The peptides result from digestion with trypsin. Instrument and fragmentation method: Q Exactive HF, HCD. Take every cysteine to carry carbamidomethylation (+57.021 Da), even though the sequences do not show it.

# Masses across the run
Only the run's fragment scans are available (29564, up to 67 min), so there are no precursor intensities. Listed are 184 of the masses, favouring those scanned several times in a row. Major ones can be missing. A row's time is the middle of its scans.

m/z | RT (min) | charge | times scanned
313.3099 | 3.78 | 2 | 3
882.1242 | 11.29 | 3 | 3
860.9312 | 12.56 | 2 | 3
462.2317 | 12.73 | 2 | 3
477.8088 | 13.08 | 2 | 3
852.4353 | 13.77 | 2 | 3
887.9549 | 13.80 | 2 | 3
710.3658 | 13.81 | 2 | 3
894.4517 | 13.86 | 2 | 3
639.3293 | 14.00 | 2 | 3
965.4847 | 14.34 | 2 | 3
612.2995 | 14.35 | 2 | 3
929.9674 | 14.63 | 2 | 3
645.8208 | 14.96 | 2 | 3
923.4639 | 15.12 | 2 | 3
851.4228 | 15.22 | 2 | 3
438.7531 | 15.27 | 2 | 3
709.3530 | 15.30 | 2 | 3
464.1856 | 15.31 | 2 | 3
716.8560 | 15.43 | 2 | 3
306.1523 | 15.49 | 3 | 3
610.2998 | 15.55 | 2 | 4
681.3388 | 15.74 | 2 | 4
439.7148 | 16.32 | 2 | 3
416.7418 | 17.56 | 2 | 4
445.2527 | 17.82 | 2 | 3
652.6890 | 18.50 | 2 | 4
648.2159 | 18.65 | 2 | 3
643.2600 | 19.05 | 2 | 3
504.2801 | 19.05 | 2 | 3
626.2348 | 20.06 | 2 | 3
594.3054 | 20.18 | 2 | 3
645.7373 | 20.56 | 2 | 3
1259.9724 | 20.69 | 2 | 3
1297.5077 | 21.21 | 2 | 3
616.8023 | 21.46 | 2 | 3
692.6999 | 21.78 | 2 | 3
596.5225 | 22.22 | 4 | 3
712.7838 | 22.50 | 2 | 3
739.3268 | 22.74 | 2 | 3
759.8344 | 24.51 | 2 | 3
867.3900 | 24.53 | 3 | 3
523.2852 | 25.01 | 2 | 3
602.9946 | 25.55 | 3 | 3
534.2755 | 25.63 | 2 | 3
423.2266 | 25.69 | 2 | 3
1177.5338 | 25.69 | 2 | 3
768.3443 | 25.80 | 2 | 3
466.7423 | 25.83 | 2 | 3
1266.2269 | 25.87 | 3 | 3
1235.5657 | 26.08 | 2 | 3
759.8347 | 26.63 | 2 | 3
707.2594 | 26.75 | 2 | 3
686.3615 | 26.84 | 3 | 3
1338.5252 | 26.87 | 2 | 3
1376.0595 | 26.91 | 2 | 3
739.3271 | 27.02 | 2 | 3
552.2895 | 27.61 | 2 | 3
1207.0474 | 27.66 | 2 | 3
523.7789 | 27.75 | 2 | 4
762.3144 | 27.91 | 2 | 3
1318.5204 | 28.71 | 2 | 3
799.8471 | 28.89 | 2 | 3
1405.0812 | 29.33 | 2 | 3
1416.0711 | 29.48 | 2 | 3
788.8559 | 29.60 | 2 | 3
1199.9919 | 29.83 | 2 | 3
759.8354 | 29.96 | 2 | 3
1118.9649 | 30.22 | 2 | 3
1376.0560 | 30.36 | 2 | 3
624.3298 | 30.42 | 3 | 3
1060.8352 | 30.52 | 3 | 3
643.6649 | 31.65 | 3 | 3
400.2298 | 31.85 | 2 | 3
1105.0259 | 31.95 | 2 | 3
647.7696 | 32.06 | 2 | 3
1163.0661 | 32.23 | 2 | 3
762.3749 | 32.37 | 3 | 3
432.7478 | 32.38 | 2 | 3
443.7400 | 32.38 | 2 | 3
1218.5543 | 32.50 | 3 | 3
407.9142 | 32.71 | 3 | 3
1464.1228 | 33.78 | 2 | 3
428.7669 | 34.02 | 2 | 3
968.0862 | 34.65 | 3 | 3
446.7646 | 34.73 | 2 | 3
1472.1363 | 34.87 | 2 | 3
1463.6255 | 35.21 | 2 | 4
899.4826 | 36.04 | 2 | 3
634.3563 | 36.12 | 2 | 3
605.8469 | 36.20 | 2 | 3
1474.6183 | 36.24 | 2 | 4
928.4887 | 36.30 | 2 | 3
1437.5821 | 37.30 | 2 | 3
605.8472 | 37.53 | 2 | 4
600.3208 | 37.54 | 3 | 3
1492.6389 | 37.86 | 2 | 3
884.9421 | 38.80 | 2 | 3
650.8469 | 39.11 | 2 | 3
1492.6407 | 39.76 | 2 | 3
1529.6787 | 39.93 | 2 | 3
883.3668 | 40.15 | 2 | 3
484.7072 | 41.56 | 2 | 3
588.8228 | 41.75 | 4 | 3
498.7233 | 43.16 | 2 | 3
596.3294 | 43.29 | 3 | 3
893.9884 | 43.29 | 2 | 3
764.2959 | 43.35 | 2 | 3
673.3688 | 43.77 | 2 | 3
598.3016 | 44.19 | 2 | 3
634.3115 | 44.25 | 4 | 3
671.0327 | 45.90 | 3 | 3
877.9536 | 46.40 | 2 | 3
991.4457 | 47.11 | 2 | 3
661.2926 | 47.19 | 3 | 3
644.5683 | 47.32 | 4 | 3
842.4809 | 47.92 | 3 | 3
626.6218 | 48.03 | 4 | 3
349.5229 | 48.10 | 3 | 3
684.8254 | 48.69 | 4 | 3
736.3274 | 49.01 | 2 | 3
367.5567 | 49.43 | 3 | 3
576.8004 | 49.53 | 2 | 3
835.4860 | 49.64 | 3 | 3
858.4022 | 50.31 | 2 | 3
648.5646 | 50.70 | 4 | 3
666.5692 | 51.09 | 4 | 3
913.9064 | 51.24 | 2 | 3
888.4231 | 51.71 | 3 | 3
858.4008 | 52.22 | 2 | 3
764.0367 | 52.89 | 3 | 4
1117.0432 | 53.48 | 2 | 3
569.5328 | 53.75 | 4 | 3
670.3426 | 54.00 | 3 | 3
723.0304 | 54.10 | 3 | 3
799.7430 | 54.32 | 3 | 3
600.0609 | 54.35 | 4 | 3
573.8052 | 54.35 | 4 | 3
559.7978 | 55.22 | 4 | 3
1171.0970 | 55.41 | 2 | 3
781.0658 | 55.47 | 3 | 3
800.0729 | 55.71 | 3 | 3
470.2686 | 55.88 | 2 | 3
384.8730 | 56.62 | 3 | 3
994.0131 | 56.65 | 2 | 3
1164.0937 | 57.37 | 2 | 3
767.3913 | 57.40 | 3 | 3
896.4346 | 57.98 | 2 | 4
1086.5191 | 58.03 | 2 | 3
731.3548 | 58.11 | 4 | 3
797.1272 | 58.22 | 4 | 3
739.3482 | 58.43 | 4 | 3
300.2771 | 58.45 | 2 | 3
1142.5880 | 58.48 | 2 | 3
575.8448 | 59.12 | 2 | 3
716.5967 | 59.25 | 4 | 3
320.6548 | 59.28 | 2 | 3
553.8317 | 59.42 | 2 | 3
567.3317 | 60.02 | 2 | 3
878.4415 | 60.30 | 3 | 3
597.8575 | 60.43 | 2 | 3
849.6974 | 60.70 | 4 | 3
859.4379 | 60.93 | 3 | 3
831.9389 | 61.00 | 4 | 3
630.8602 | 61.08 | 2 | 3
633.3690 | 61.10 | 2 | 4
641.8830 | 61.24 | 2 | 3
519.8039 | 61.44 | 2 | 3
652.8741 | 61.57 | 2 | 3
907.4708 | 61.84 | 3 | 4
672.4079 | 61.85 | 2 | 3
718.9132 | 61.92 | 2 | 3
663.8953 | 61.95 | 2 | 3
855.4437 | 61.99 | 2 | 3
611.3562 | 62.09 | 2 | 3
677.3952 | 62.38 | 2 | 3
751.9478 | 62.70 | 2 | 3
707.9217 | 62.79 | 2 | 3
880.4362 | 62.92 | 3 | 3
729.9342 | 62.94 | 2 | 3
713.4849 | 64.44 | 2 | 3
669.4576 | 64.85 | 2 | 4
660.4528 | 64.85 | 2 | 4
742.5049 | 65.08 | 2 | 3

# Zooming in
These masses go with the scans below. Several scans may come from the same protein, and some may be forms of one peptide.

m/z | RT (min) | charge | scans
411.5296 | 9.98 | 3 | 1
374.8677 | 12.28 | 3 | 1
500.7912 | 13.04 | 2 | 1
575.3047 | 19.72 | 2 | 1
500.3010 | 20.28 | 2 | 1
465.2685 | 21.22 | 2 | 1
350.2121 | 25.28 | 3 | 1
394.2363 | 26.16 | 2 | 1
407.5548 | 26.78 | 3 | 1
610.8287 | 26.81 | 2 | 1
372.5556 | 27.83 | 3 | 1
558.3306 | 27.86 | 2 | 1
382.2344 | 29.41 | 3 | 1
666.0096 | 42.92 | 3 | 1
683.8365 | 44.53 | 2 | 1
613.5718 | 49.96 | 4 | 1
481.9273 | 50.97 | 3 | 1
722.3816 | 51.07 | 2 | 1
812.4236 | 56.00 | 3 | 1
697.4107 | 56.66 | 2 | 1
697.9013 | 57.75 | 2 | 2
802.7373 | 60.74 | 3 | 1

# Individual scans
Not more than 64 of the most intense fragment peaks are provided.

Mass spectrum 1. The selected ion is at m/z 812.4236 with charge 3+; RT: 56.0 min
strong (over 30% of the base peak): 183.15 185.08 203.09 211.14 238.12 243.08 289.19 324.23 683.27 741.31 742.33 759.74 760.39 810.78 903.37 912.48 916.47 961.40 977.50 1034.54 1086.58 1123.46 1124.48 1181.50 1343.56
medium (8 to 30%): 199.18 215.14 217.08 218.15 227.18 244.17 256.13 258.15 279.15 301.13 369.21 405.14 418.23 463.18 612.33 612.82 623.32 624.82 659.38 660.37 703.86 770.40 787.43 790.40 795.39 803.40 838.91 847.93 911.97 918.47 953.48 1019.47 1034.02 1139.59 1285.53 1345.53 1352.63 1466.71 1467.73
Candidate peptides: {"GTPILMKDINEHGIEQGLAEAAK": "secure, 99%"}
Labelled peaks:
  218.15 y2
  289.19 y3
  418.23 y4
  659.38 y7
  787.43 y8
  916.47 y9
  1086.58 y11
  612.33 y12++
  1466.71 y14
  790.40 y15++
  847.93 y16++
  911.97 y17++
  977.50 y18++
  1034.02 y19++
  759.74 y21+++
  256.13 b3
  369.21 b4
  703.86 b13++
  760.39 b14++
  770.40 y8-NH3
  838.91 y16-H2O++
  238.12 b3-H2O
  324.23 int. PIL

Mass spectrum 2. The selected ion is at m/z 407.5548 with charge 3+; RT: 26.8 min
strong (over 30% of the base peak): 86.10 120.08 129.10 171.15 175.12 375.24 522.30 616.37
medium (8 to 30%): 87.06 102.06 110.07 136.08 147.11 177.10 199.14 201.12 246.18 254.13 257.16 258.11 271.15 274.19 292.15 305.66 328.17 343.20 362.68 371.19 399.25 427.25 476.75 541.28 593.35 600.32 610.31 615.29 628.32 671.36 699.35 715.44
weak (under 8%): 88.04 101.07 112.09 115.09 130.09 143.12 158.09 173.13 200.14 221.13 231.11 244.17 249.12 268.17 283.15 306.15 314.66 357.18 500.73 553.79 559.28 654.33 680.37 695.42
Candidate peptides: {"NRGVNSAFTVR": "secure, 99%"}
Labelled peaks:
  175.12 y1
  274.19 y2
  375.24 y3
  522.30 y4
  593.35 y5
  680.37 y6
  271.15 b2
  328.17 b3
  427.25 b4
  541.28 b5
  628.32 b6
  314.66 b6++
  699.35 b7
  158.09 y1-NH3
  257.16 y2-NH3
  254.13 b2-NH3
  610.31 b6-H2O
  305.66 b6-H2O++
  87.06 a1
  399.25 a4
  600.32 a6
  671.36 a7
  173.13 int. TV-CO
  201.12 int. TV
  221.13 int. FT-CO
  231.11 int. FT-H2O
  249.12 int. FT
  112.09 R-NH3 immonium
  120.08 F immonium

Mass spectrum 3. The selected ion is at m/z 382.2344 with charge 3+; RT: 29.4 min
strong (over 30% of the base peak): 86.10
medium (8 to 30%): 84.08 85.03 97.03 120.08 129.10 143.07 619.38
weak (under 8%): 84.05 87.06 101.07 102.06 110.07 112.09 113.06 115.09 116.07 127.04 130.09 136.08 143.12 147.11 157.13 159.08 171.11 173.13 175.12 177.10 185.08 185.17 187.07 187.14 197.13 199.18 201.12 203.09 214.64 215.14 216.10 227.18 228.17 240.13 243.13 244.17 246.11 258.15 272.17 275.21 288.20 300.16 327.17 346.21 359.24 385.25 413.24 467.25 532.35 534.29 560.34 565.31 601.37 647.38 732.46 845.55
Candidate peptides: {"LGEIISGTVKK": "secure, 99%"}
Labelled peaks:
  147.11 y1
  275.21 y2
  532.35 y5
  619.38 y6
  732.46 y7
  845.55 y8
  171.11 b2
  300.16 b3
  413.24 b4
  129.10 y1-H2O
  130.09 y1-NH3
  143.12 a2
  385.25 a4
  159.08 int. GT
  173.13 int. IS-CO
  187.07 int. GE
  199.18 int. II-CO
  201.12 int. IS
  215.14 int. EI-CO
  227.18 int. II
  228.17 int. VK
  240.13 int. ISG-H2O
  243.13 int. EI
  246.11 int. SGT
  258.15 int. ISG
  84.05 E-H2O immonium
  84.08 K-NH3 immonium
  86.10 L/I immonium
  102.06 E immonium

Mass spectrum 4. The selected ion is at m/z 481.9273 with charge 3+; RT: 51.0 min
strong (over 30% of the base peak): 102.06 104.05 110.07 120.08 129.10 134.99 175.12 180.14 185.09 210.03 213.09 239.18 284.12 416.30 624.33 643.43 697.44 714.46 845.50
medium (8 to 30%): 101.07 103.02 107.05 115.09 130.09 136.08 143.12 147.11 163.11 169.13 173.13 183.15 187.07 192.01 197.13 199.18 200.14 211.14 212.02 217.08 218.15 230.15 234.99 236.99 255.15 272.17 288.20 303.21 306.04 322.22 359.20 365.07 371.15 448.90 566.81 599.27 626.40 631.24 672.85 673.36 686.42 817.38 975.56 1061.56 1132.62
Candidate peptides: {"VPDASEMANLLRK": "secure, 99%"}
Labelled peaks:
  147.11 y1
  303.21 y2
  416.30 y3
  643.43 y5
  322.22 y5++
  714.46 y6
  845.50 y7
  1061.56 y9
  1132.62 y10
  566.81 y10++
  624.33 y11++
  672.85 y12++
  448.90 y12+++
  197.13 b2
  599.27 b6
  129.10 y1-H2O
  130.09 y1-NH3
  200.14 y3-NH3++
  626.40 y5-NH3
  697.44 y6-NH3
  169.13 a2
  284.12 int. PDA
  371.15 int. PDAS
  631.24 int. PDASEM
  102.06 E immonium
  104.05 M immonium

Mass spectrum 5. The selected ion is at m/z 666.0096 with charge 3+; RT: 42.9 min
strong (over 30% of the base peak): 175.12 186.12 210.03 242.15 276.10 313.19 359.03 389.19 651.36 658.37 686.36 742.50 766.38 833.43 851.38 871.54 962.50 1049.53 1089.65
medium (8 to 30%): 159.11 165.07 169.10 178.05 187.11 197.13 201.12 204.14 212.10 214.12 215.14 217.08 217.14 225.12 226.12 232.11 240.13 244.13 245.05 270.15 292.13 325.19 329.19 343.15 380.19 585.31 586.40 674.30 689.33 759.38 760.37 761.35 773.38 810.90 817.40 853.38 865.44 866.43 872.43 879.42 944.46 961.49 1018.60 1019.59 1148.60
Candidate peptides: {"M(ox)QLSSLTAVSPVDGRYAGK": "secure, 99%"}
Labelled peaks:
  204.14 y2
  651.36 y6
  766.38 y7
  865.44 y8
  962.50 y9
  1049.53 y10
  1148.60 y11
  276.10 b2
  389.19 b3
  186.12 y2-H2O
  187.11 y2-NH3
  212.10 b2-CH4SO
  325.19 b3-CH4SO
  759.38 b7-H2O
  292.13 int. YAG
Further peaks fit a co-eluting peptide: FGYQFTQQGPR, charge 2, m/z 664.82; its peaks: y1 175.12, y3 329.19, y5 585.31, y6 686.36, y7 833.43, y8 961.49

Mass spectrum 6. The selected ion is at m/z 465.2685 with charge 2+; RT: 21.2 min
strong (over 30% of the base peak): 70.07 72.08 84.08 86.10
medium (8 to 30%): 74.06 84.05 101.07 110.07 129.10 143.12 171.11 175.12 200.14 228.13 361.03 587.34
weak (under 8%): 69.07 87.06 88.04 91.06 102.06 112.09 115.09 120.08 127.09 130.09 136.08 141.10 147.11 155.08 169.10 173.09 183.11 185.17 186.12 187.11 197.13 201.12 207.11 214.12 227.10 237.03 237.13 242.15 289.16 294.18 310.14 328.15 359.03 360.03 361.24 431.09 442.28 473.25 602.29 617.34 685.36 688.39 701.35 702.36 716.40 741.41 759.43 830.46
Candidate peptides: {"VAATPETIK": "secure, 99%"}
Labelled peaks:
  147.11 y1
  361.24 y3
  587.34 y5
  294.18 y5++
  688.39 y6
  759.43 y7
  830.46 y8
  171.11 b2
  242.15 b3
  129.10 y1-H2O
  130.09 y1-NH3
  741.41 y7-H2O
  143.12 a2
  155.08 int. AT-H2O
  173.09 int. AT
  227.10 int. PE
  310.14 int. TPE-H2O
  328.15 int. TPE
  70.07 P immonium
  72.08 V immonium
  74.06 T immonium
  84.05 E-H2O immonium
  84.08 K-NH3 immonium
  86.10 L/I immonium
  102.06 E immonium

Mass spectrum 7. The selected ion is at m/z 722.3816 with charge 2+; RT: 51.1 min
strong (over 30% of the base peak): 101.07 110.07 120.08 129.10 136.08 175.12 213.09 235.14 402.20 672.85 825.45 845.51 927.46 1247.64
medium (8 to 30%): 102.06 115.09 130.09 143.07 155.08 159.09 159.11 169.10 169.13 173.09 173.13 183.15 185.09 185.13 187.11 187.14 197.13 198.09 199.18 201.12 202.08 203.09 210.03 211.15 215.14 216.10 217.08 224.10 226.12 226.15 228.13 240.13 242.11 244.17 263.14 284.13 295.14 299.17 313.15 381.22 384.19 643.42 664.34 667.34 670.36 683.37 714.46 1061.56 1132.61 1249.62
Same neutral mass as scan 4, in a different charge state and at about the same time. Shared peaks include that scan's b2, y5, y6, y7, y9, y10 and y12++.
Candidate peptides: {"VPDASEMANLLRK": "secure, 99%"}
Labelled peaks:
  643.42 y5
  714.46 y6
  845.51 y7
  1061.56 y9
  1132.61 y10
  1247.64 y11
  672.85 y12++
  197.13 b2
  129.10 y1-H2O
  130.09 y1-NH3
  664.34 y12-NH3++
  169.13 a2
  102.06 E immonium

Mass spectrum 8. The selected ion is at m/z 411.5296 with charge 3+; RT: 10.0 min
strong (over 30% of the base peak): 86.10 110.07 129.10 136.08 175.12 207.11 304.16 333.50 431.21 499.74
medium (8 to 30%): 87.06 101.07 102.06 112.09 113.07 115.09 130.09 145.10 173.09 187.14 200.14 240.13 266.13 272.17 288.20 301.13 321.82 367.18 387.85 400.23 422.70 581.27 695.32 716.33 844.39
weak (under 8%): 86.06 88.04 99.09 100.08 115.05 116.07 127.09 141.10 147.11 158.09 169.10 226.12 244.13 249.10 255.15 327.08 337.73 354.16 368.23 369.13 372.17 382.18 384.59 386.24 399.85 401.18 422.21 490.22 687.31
Candidate peptides: {"AYHQSRGEER": "secure, 99%"}
Labelled peaks:
  175.12 y1
  304.16 y2
  490.22 y4
  367.18 y6++
  431.21 y7++
  499.74 y8++
  333.50 y8+++
  581.27 y9++
  387.85 y9+++
  372.17 b3
  158.09 y1-NH3
  716.33 y6-NH3
  844.39 y7-NH3
  422.21 y7-H2O++
  422.70 y7-NH3++
  354.16 b3-H2O
  207.11 a2
  266.13 int. HQ
  301.13 int. YH
  101.07 Q immonium
  102.06 E immonium
  110.07 H immonium
  112.09 R-NH3 immonium
  136.08 Y immonium

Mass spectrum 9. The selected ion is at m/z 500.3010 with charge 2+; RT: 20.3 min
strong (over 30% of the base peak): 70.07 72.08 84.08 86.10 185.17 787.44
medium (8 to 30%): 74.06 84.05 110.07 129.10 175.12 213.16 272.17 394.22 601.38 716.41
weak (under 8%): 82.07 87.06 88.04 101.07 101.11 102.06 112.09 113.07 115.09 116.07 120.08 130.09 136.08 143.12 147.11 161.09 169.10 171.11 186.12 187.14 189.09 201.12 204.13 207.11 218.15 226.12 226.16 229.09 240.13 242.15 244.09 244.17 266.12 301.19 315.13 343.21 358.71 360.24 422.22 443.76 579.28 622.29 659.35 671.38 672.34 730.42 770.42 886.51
Candidate peptides: {"LVADQIRGK": "secure, 99%"}
Labelled peaks:
  147.11 y1
  204.13 y2
  360.24 y3
  601.38 y5
  301.19 y5++
  716.41 y6
  358.71 y6++
  787.44 y7
  394.22 y7++
  886.51 y8
  443.76 y8++
  213.16 b2
  129.10 y1-H2O
  130.09 y1-NH3
  186.12 y2-H2O
  343.21 y3-NH3
  770.42 y7-NH3
  185.17 a2
  143.12 int. VA-CO
  171.11 int. VA
  242.15 int. QI
  244.09 int. DQ
  315.13 int. ADQ
  72.08 V immonium
  84.05 Q-NH3 immonium
  84.08 K-NH3 immonium
  86.10 L/I immonium
  88.04 D immonium
  101.07 Q immonium
  101.11 K immonium
  112.09 R-NH3 immonium

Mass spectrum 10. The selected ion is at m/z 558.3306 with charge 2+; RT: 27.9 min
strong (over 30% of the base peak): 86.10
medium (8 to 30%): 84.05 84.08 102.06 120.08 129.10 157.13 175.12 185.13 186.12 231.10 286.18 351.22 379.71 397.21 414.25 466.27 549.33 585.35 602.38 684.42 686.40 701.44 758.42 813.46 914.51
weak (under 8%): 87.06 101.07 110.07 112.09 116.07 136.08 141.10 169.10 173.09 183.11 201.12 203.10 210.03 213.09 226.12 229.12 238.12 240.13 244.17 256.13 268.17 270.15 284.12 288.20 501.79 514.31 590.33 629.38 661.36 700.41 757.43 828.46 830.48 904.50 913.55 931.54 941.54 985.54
Candidate peptides: {"LATEVASRLR": "secure, 99%"}
Labelled peaks:
  175.12 y1
  288.20 y2
  602.38 y5
  701.44 y6
  351.22 y6++
  830.48 y7
  931.54 y8
  466.27 y8++
  501.79 y9++
  185.13 b2
  286.18 b3
  828.46 b8
  941.54 b9
  514.31 y4-NH3
  585.35 y5-NH3
  684.42 y6-NH3
  813.46 y7-NH3
  914.51 y8-NH3
  985.54 y9-NH3
  268.17 b3-H2O
  397.21 b4-H2O
  157.13 a2
  913.55 a9
  549.33 p-H2O++
  173.09 int. AT
  201.12 int. EV-CO
  203.10 int. TE-CO
  213.09 int. TE-H2O
  229.12 int. EV
  231.10 int. TE
  414.25 int. VASR
  84.05 E-H2O immonium
  86.10 L/I immonium
  102.06 E immonium
  112.09 R-NH3 immonium

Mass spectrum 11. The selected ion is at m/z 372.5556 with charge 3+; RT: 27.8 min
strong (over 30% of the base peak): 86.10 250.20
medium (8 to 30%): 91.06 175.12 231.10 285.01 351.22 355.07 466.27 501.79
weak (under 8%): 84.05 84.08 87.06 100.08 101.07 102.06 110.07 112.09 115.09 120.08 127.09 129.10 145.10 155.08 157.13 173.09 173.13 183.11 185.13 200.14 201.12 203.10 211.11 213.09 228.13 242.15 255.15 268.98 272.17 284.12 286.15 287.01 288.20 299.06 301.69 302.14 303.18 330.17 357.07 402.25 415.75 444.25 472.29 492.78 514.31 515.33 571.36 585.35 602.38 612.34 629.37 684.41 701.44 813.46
Same neutral mass as scan 10, in a different charge state and at about the same time. The peaks in common include scan 10's b2, y1, y2, y5, y6, y6++, y8++ and y9++.
Candidate peptides: {"LATEVASRLR": "secure, 99%"}
Labelled peaks:
  175.12 y1
  288.20 y2
  602.38 y5
  301.69 y5++
  701.44 y6
  351.22 y6++
  415.75 y7++
  466.27 y8++
  501.79 y9++
  185.13 b2
  514.31 y4-NH3
  585.35 y5-NH3
  684.41 y6-NH3
  813.46 y7-NH3
  492.78 y9-H2O++
  157.13 a2
  145.10 int. AT-CO
  155.08 int. AT-H2O
  173.09 int. AT
  203.10 int. TE-CO
  213.09 int. TE-H2O
  231.10 int. TE
  284.12 int. ATE-H2O
  302.14 int. ATE
  330.17 int. TEV
  84.05 E-H2O immonium
  86.10 L/I immonium
  102.06 E immonium
  112.09 R-NH3 immonium

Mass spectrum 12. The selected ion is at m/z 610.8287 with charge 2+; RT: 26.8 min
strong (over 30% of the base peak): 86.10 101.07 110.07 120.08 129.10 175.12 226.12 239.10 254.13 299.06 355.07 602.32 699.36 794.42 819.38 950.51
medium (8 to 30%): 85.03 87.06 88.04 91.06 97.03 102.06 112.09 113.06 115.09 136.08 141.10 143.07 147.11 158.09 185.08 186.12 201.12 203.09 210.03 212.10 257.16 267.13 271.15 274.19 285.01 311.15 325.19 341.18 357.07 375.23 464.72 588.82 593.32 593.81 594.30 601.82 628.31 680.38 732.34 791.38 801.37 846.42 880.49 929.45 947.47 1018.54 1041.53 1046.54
Same neutral mass as scan 2, at another charge and at about the same time. Recurring here: scan 2's b2, b6, b7, y1, y2, y3 and y6.
Candidate peptides: {"NRGVNSAFTVR": "secure, 99%"}
Labelled peaks:
  175.12 y1
  274.19 y2
  375.23 y3
  680.38 y6
  794.42 y7
  950.51 y9
  271.15 b2
  628.31 b6
  699.36 b7
  846.42 b8
  947.47 b9
  1046.54 b10
  158.09 y1-NH3
  257.16 y2-NH3
  254.13 b2-NH3
  311.15 b3-NH3
  929.45 b9-H2O
  87.06 a1
  601.82 p-H2O++
  602.32 p-NH3++
  112.09 R-NH3 immonium
  120.08 F immonium

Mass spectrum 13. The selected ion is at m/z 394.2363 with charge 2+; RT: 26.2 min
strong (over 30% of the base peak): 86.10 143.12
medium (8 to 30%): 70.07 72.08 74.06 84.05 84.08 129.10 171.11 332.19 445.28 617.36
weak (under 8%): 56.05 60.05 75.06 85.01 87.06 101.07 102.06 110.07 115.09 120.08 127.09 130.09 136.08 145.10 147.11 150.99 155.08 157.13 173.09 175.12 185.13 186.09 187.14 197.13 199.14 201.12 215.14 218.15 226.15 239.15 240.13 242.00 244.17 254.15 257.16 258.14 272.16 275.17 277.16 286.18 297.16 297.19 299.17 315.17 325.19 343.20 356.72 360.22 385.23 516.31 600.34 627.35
Candidate peptides: {"GLTALGQK": "secure, 99%"}
Labelled peaks:
  147.11 y1
  275.17 y2
  332.19 y3
  445.28 y4
  516.31 y5
  617.36 y6
  171.11 b2
  272.16 b3
  343.20 b4
  129.10 y1-H2O
  130.09 y1-NH3
  257.16 y2-H2O
  258.14 y2-NH3
  315.17 y3-NH3
  600.34 y6-NH3
  356.72 y7-H2O++
  254.15 b3-H2O
  325.19 b4-H2O
  143.12 a2
  244.17 a3
  385.23 p-H2O++
  145.10 int. TA-CO
  155.08 int. TA-H2O
  157.13 int. AL-CO
  173.09 int. TA
  185.13 int. AL
  186.09 int. GQ
  187.14 int. LT-CO
  197.13 int. LT-H2O
  215.14 int. LT
  286.18 int. LTA
  299.17 int. LGQ
  74.06 T immonium
  84.05 Q-NH3 immonium
  84.08 K-NH3 immonium
  86.10 L/I immonium
  101.07 Q immonium

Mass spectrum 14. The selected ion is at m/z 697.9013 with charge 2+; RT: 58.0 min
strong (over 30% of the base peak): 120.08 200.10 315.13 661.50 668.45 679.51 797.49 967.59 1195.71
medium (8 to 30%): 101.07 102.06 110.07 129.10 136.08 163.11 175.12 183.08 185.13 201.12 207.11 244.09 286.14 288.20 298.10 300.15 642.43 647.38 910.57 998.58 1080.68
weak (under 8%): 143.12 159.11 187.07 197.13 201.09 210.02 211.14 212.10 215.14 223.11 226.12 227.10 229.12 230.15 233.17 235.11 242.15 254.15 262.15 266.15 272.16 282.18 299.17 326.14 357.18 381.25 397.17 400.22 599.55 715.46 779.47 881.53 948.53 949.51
Candidate peptides: {"AQDLGIQ(deam)PLAVIR": "secure, 99%"}
Labelled peaks:
  175.12 y1
  288.20 y2
  668.45 y6
  797.49 y7
  910.57 y8
  967.59 y9
  1080.68 y10
  1195.71 y11
  200.10 b2
  315.13 b3
  183.08 b2-NH3
  298.10 b3-NH3
  185.13 int. LA
  201.12 int. DL-CO
  211.14 int. PL
  227.10 int. Q(deam)P
  229.12 int. DL
  244.09 int. QD
  282.18 int. PLA
  286.14 int. DLG
  300.15 int. GIQ(deam)
  357.18 int. QDL
  381.25 int. PLAV
  101.07 Q immonium

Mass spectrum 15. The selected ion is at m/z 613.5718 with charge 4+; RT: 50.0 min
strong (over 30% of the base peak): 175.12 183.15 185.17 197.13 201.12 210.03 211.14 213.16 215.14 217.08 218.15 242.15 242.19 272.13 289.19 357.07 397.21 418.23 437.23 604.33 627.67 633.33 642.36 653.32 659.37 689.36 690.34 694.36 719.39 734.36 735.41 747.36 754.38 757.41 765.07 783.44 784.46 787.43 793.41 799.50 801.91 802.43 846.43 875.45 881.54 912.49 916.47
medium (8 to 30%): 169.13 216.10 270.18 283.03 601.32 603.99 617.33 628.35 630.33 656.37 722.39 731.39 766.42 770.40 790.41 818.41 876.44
Relative to scan 1, this peptide measures about 16.01 Da heavier. Shared peaks include scan 1's y2, y3, y4, y7, y8, y9 and y15++. Moved by the same mass, divided by the ion's charge: that scan's y21+++ to 765.07.
Candidate peptides: {"GTPILM(ox)KDINEHGIEQGLAEAAK": "probable, 90%"}
Labelled peaks:
  218.15 y2
  289.19 y3
  418.23 y4
  659.37 y7
  787.43 y8
  916.47 y9
  790.41 y15++
  765.07 y21+++
  201.12 y2-NH3
  770.40 y8-NH3

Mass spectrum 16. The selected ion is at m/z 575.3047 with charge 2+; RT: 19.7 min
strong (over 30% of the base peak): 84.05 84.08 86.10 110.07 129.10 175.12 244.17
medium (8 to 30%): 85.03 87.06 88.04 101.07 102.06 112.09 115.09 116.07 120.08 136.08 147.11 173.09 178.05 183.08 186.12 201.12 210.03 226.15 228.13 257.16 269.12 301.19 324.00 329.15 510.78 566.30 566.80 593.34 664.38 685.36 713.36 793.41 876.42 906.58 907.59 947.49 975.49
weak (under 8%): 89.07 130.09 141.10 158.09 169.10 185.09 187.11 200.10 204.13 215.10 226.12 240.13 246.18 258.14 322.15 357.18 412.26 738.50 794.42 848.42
Candidate peptides: {"EAREAGVYVR": "secure, 99%"}
Labelled peaks:
  175.12 y1
  593.34 y5
  664.38 y6
  793.41 y7
  510.78 y9++
  357.18 b3
  713.36 b7
  876.42 b8
  975.49 b9
  158.09 y1-NH3
  257.16 y2-NH3
  183.08 b2-H2O
  102.06 a1
  173.09 a2
  685.36 a7
  566.30 p-H2O++
  228.13 int. AGV
  84.05 E-H2O immonium
  112.09 R-NH3 immonium
  136.08 Y immonium
  566.80 p-H2O++ isotope

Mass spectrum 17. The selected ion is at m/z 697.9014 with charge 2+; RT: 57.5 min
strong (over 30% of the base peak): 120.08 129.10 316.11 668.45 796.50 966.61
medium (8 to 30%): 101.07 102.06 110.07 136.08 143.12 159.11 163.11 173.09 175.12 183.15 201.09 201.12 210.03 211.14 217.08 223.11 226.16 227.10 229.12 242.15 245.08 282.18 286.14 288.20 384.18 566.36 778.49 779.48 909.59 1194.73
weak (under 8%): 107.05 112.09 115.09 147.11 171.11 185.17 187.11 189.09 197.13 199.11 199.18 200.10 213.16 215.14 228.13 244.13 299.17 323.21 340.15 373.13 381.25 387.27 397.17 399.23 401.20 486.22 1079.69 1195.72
Same precursor as scan 14. A modification may sit on another residue here, which would move the fragments between the two sites. Recurring here: scan 14's y1, y2 and y6.
Candidate peptides: {"AQ(deam)DLGIQPLAVIR": "secure, 99%"}
Labelled peaks:
  175.12 y1
  288.20 y2
  387.27 y3
  668.45 y6
  796.50 y7
  909.59 y8
  966.61 y9
  1079.69 y10
  1194.73 y11
  201.09 b2
  316.11 b3
  486.22 b5
  779.48 y7-NH3
  173.09 a2
  143.12 int. LG-CO
  171.11 int. LG
  183.15 int. PL-CO
  185.17 int. VI-CO
  201.12 int. DL-CO
  211.14 int. PL
  213.16 int. VI
  217.08 int. Q(deam)D-CO
  229.12 int. DL
  242.15 int. IQ
  245.08 int. Q(deam)D
  282.18 int. PLA
  286.14 int. DLG
  299.17 int. GIQ
  381.25 int. PLAV
  399.23 int. DLGI
  101.07 Q immonium
  112.09 R-NH3 immonium

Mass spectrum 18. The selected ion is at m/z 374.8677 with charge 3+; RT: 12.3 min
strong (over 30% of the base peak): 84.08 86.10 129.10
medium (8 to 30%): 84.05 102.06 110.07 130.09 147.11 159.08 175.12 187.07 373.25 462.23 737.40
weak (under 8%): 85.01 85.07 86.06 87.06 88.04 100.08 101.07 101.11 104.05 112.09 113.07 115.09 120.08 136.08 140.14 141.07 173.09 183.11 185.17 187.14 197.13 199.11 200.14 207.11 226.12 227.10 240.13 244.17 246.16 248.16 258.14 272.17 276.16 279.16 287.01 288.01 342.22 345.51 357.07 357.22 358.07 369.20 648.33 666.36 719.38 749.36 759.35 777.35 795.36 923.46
Candidate peptides: {"AKGEADRFTK": "probable, 90%"}
Labelled peaks:
  147.11 y1
  248.16 y2
  666.36 y5
  737.40 y6
  369.20 y6++
  923.46 y8
  462.23 y8++
  200.14 b2
  129.10 y1-H2O
  130.09 y1-NH3
  719.38 y6-H2O
  183.11 b2-NH3
  240.13 b3-NH3
  84.05 E-H2O immonium
  84.08 K-NH3 immonium
  88.04 D immonium
  101.11 K immonium
  102.06 E immonium
  112.09 R-NH3 immonium
  120.08 F immonium

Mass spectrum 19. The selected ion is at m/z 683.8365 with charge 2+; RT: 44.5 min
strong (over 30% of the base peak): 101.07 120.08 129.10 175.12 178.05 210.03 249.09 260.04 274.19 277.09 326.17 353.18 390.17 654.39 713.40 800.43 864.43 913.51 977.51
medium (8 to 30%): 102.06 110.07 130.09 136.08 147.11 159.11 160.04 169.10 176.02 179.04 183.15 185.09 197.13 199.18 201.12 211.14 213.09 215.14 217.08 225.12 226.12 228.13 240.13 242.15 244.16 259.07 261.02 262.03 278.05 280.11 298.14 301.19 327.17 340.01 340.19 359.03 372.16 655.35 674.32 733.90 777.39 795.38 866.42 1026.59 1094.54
Candidate peptides: {"M(ox)ELLSGGEM(ox)LVR": "secure, 99%"}
Labelled peaks:
  175.12 y1
  274.19 y2
  777.39 y7
  864.43 y8
  977.51 y9
  277.09 b2
  390.17 b3
  713.40 y7-CH4SO
  800.43 y8-CH4SO
  913.51 y9-CH4SO
  1026.59 y10-CH4SO
  213.09 b2-CH4SO
  259.07 b2-H2O
  326.17 b3-CH4SO
  372.16 b3-H2O
  249.09 a2
  102.06 E immonium

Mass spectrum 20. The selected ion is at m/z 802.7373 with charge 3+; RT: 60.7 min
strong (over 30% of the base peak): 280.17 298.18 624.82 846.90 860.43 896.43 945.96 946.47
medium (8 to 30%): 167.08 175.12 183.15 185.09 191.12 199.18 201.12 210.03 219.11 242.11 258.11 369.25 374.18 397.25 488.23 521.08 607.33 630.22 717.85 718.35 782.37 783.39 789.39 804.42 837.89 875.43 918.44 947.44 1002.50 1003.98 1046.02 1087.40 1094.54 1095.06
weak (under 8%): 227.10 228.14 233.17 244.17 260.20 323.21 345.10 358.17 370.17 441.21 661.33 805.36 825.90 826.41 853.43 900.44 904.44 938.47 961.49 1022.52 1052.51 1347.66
Candidate peptides: {"FAPSLVVEEADINEGLDRFER": "secure, 99%"}
Labelled peaks:
  175.12 y1
  607.33 y4
  624.82 y10++
  717.85 y12++
  782.37 y13++
  846.90 y14++
  896.43 y15++
  945.96 y16++
  1002.50 y17++
  1046.02 y18++
  1094.54 y19++
  219.11 b2
  875.43 y7-NH3
  837.89 y14-H2O++
  191.12 a2
  167.08 int. PS-H2O
  185.09 int. PS
  201.12 int. SL
  228.14 int. IN
  280.17 int. PSL-H2O
  298.18 int. PSL
  397.25 int. PSLV
  718.35 y12++ isotope
  946.47 y16++ isotope

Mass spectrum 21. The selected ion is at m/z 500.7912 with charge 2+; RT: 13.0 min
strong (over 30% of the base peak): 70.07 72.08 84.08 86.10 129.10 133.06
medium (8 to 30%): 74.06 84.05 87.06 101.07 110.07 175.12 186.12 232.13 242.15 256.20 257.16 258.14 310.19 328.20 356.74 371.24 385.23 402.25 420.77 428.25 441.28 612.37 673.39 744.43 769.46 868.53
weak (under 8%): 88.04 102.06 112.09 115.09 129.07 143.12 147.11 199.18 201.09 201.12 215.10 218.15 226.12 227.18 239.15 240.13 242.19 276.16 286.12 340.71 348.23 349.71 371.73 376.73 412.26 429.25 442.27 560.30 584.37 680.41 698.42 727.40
Candidate peptides: {"AGKALKEAVN": "secure, 99%"}
Labelled peaks:
  133.06 y1
  232.13 y2
  560.30 y5
  673.39 y6
  744.43 y7
  129.07 b2
  257.16 b3
  328.20 b4
  441.28 b5
  698.42 b7
  349.71 b7++
  769.46 b8
  385.23 b8++
  868.53 b9
  215.10 y2-NH3
  727.40 y7-NH3
  428.25 y8-NH3++
  239.15 b3-H2O
  240.13 b3-NH3
  310.19 b4-H2O
  680.41 b7-H2O
  340.71 b7-H2O++
  101.07 a2
  186.12 int. GK
  201.09 int. EA
  242.19 int. LK
  442.27 int. ALKE
  72.08 V immonium
  84.05 E-H2O immonium
  84.08 K-NH3 immonium
  86.10 L/I immonium
  87.06 N immonium
  102.06 E immonium

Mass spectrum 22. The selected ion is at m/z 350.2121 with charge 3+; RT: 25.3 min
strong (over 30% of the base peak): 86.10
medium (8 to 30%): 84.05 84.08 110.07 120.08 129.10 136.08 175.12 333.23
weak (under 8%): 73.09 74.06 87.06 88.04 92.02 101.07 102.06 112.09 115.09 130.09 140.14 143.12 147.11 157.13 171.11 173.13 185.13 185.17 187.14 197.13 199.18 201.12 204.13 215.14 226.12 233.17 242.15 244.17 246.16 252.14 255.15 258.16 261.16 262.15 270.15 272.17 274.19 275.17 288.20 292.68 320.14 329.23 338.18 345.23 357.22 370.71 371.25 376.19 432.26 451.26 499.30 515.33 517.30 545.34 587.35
Candidate peptides: {"RTVFELRK": "favoured, 80%"}
Labelled peaks:
  147.11 y1
  74.06 y1++
  545.34 y4
  258.16 b2
  357.22 b3
  129.10 y1-H2O
  130.09 y1-NH3
  329.23 a3
  84.05 E-H2O immonium
  84.08 K-NH3 immonium
  86.10 L/I immonium
  102.06 E immonium
  112.09 R-NH3 immonium
  120.08 F immonium

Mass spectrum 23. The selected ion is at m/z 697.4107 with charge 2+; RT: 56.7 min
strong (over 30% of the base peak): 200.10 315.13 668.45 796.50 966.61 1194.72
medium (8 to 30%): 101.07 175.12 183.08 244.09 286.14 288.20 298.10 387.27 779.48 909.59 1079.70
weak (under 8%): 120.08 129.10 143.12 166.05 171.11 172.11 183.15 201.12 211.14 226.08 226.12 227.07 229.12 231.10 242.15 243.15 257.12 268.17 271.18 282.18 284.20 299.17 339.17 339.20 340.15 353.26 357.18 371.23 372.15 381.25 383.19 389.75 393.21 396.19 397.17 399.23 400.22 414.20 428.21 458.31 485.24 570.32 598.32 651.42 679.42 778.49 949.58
Relative to scan 14, the neutral mass is about 0.98 Da lighter. The peaks in common include scan 14's b2, b3, y1, y2 and y6. Shifted by that mass: scan 14's y7 to 796.50, y8 to 909.59, y9 to 966.61, y10 to 1079.70, y11 to 1194.72.
Candidate peptides: {"AQDLGIQPLAVIR": "secure, 99%"}
Labelled peaks:
  175.12 y1
  288.20 y2
  387.27 y3
  458.31 y4
  668.45 y6
  796.50 y7
  909.59 y8
  966.61 y9
  1079.70 y10
  1194.72 y11
  200.10 b2
  315.13 b3
  428.21 b4
  485.24 b5
  598.32 b6
  271.18 y2-NH3
  651.42 y6-NH3
  779.48 y7-NH3
  949.58 y9-NH3
  183.08 b2-NH3
  298.10 b3-NH3
  172.11 a2
  400.22 a4
  570.32 a6
  143.12 int. LG-CO
  171.11 int. LG
  183.15 int. PL-CO
  201.12 int. DL-CO
  211.14 int. PL
  226.12 int. QP
  229.12 int. DL
  242.15 int. IQ
  244.09 int. QD
  282.18 int. PLA
  284.20 int. LGI
  286.14 int. DLG
  299.17 int. GIQ
  339.20 int. IQP
  357.18 int. QDL
  381.25 int. PLAV
  399.23 int. DLGI
  414.20 int. QDLG
  101.07 Q immonium

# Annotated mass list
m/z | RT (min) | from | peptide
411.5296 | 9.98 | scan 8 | AYHQSRGEER
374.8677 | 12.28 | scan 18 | AKGEADRFTK
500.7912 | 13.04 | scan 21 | AGKALKEAVN
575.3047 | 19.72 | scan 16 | EAREAGVYVR
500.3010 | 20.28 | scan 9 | LVADQIRGK
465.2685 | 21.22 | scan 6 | VAATPETIK
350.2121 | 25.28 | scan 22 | RTVFELRK (uncertain)
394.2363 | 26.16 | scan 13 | GLTALGQK
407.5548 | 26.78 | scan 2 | NRGVNSAFTVR
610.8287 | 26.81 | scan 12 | NRGVNSAFTVR
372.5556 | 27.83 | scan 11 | LATEVASRLR
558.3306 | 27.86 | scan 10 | LATEVASRLR
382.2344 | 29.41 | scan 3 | LGEIISGTVKK
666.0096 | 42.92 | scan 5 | M(ox)QLSSLTAVSPVDGRYAGK
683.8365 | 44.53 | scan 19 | M(ox)ELLSGGEM(ox)LVR
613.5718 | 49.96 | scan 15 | GTPILM(ox)KDINEHGIEQGLAEAAK
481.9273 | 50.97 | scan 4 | VPDASEMANLLRK
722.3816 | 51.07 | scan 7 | VPDASEMANLLRK
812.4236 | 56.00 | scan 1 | GTPILMKDINEHGIEQGLAEAAK
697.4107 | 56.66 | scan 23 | AQDLGIQPLAVIR
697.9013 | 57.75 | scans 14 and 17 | AQDLGIQ(deam)PLAVIR
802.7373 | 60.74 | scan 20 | FAPSLVVEEADINEGLDRFER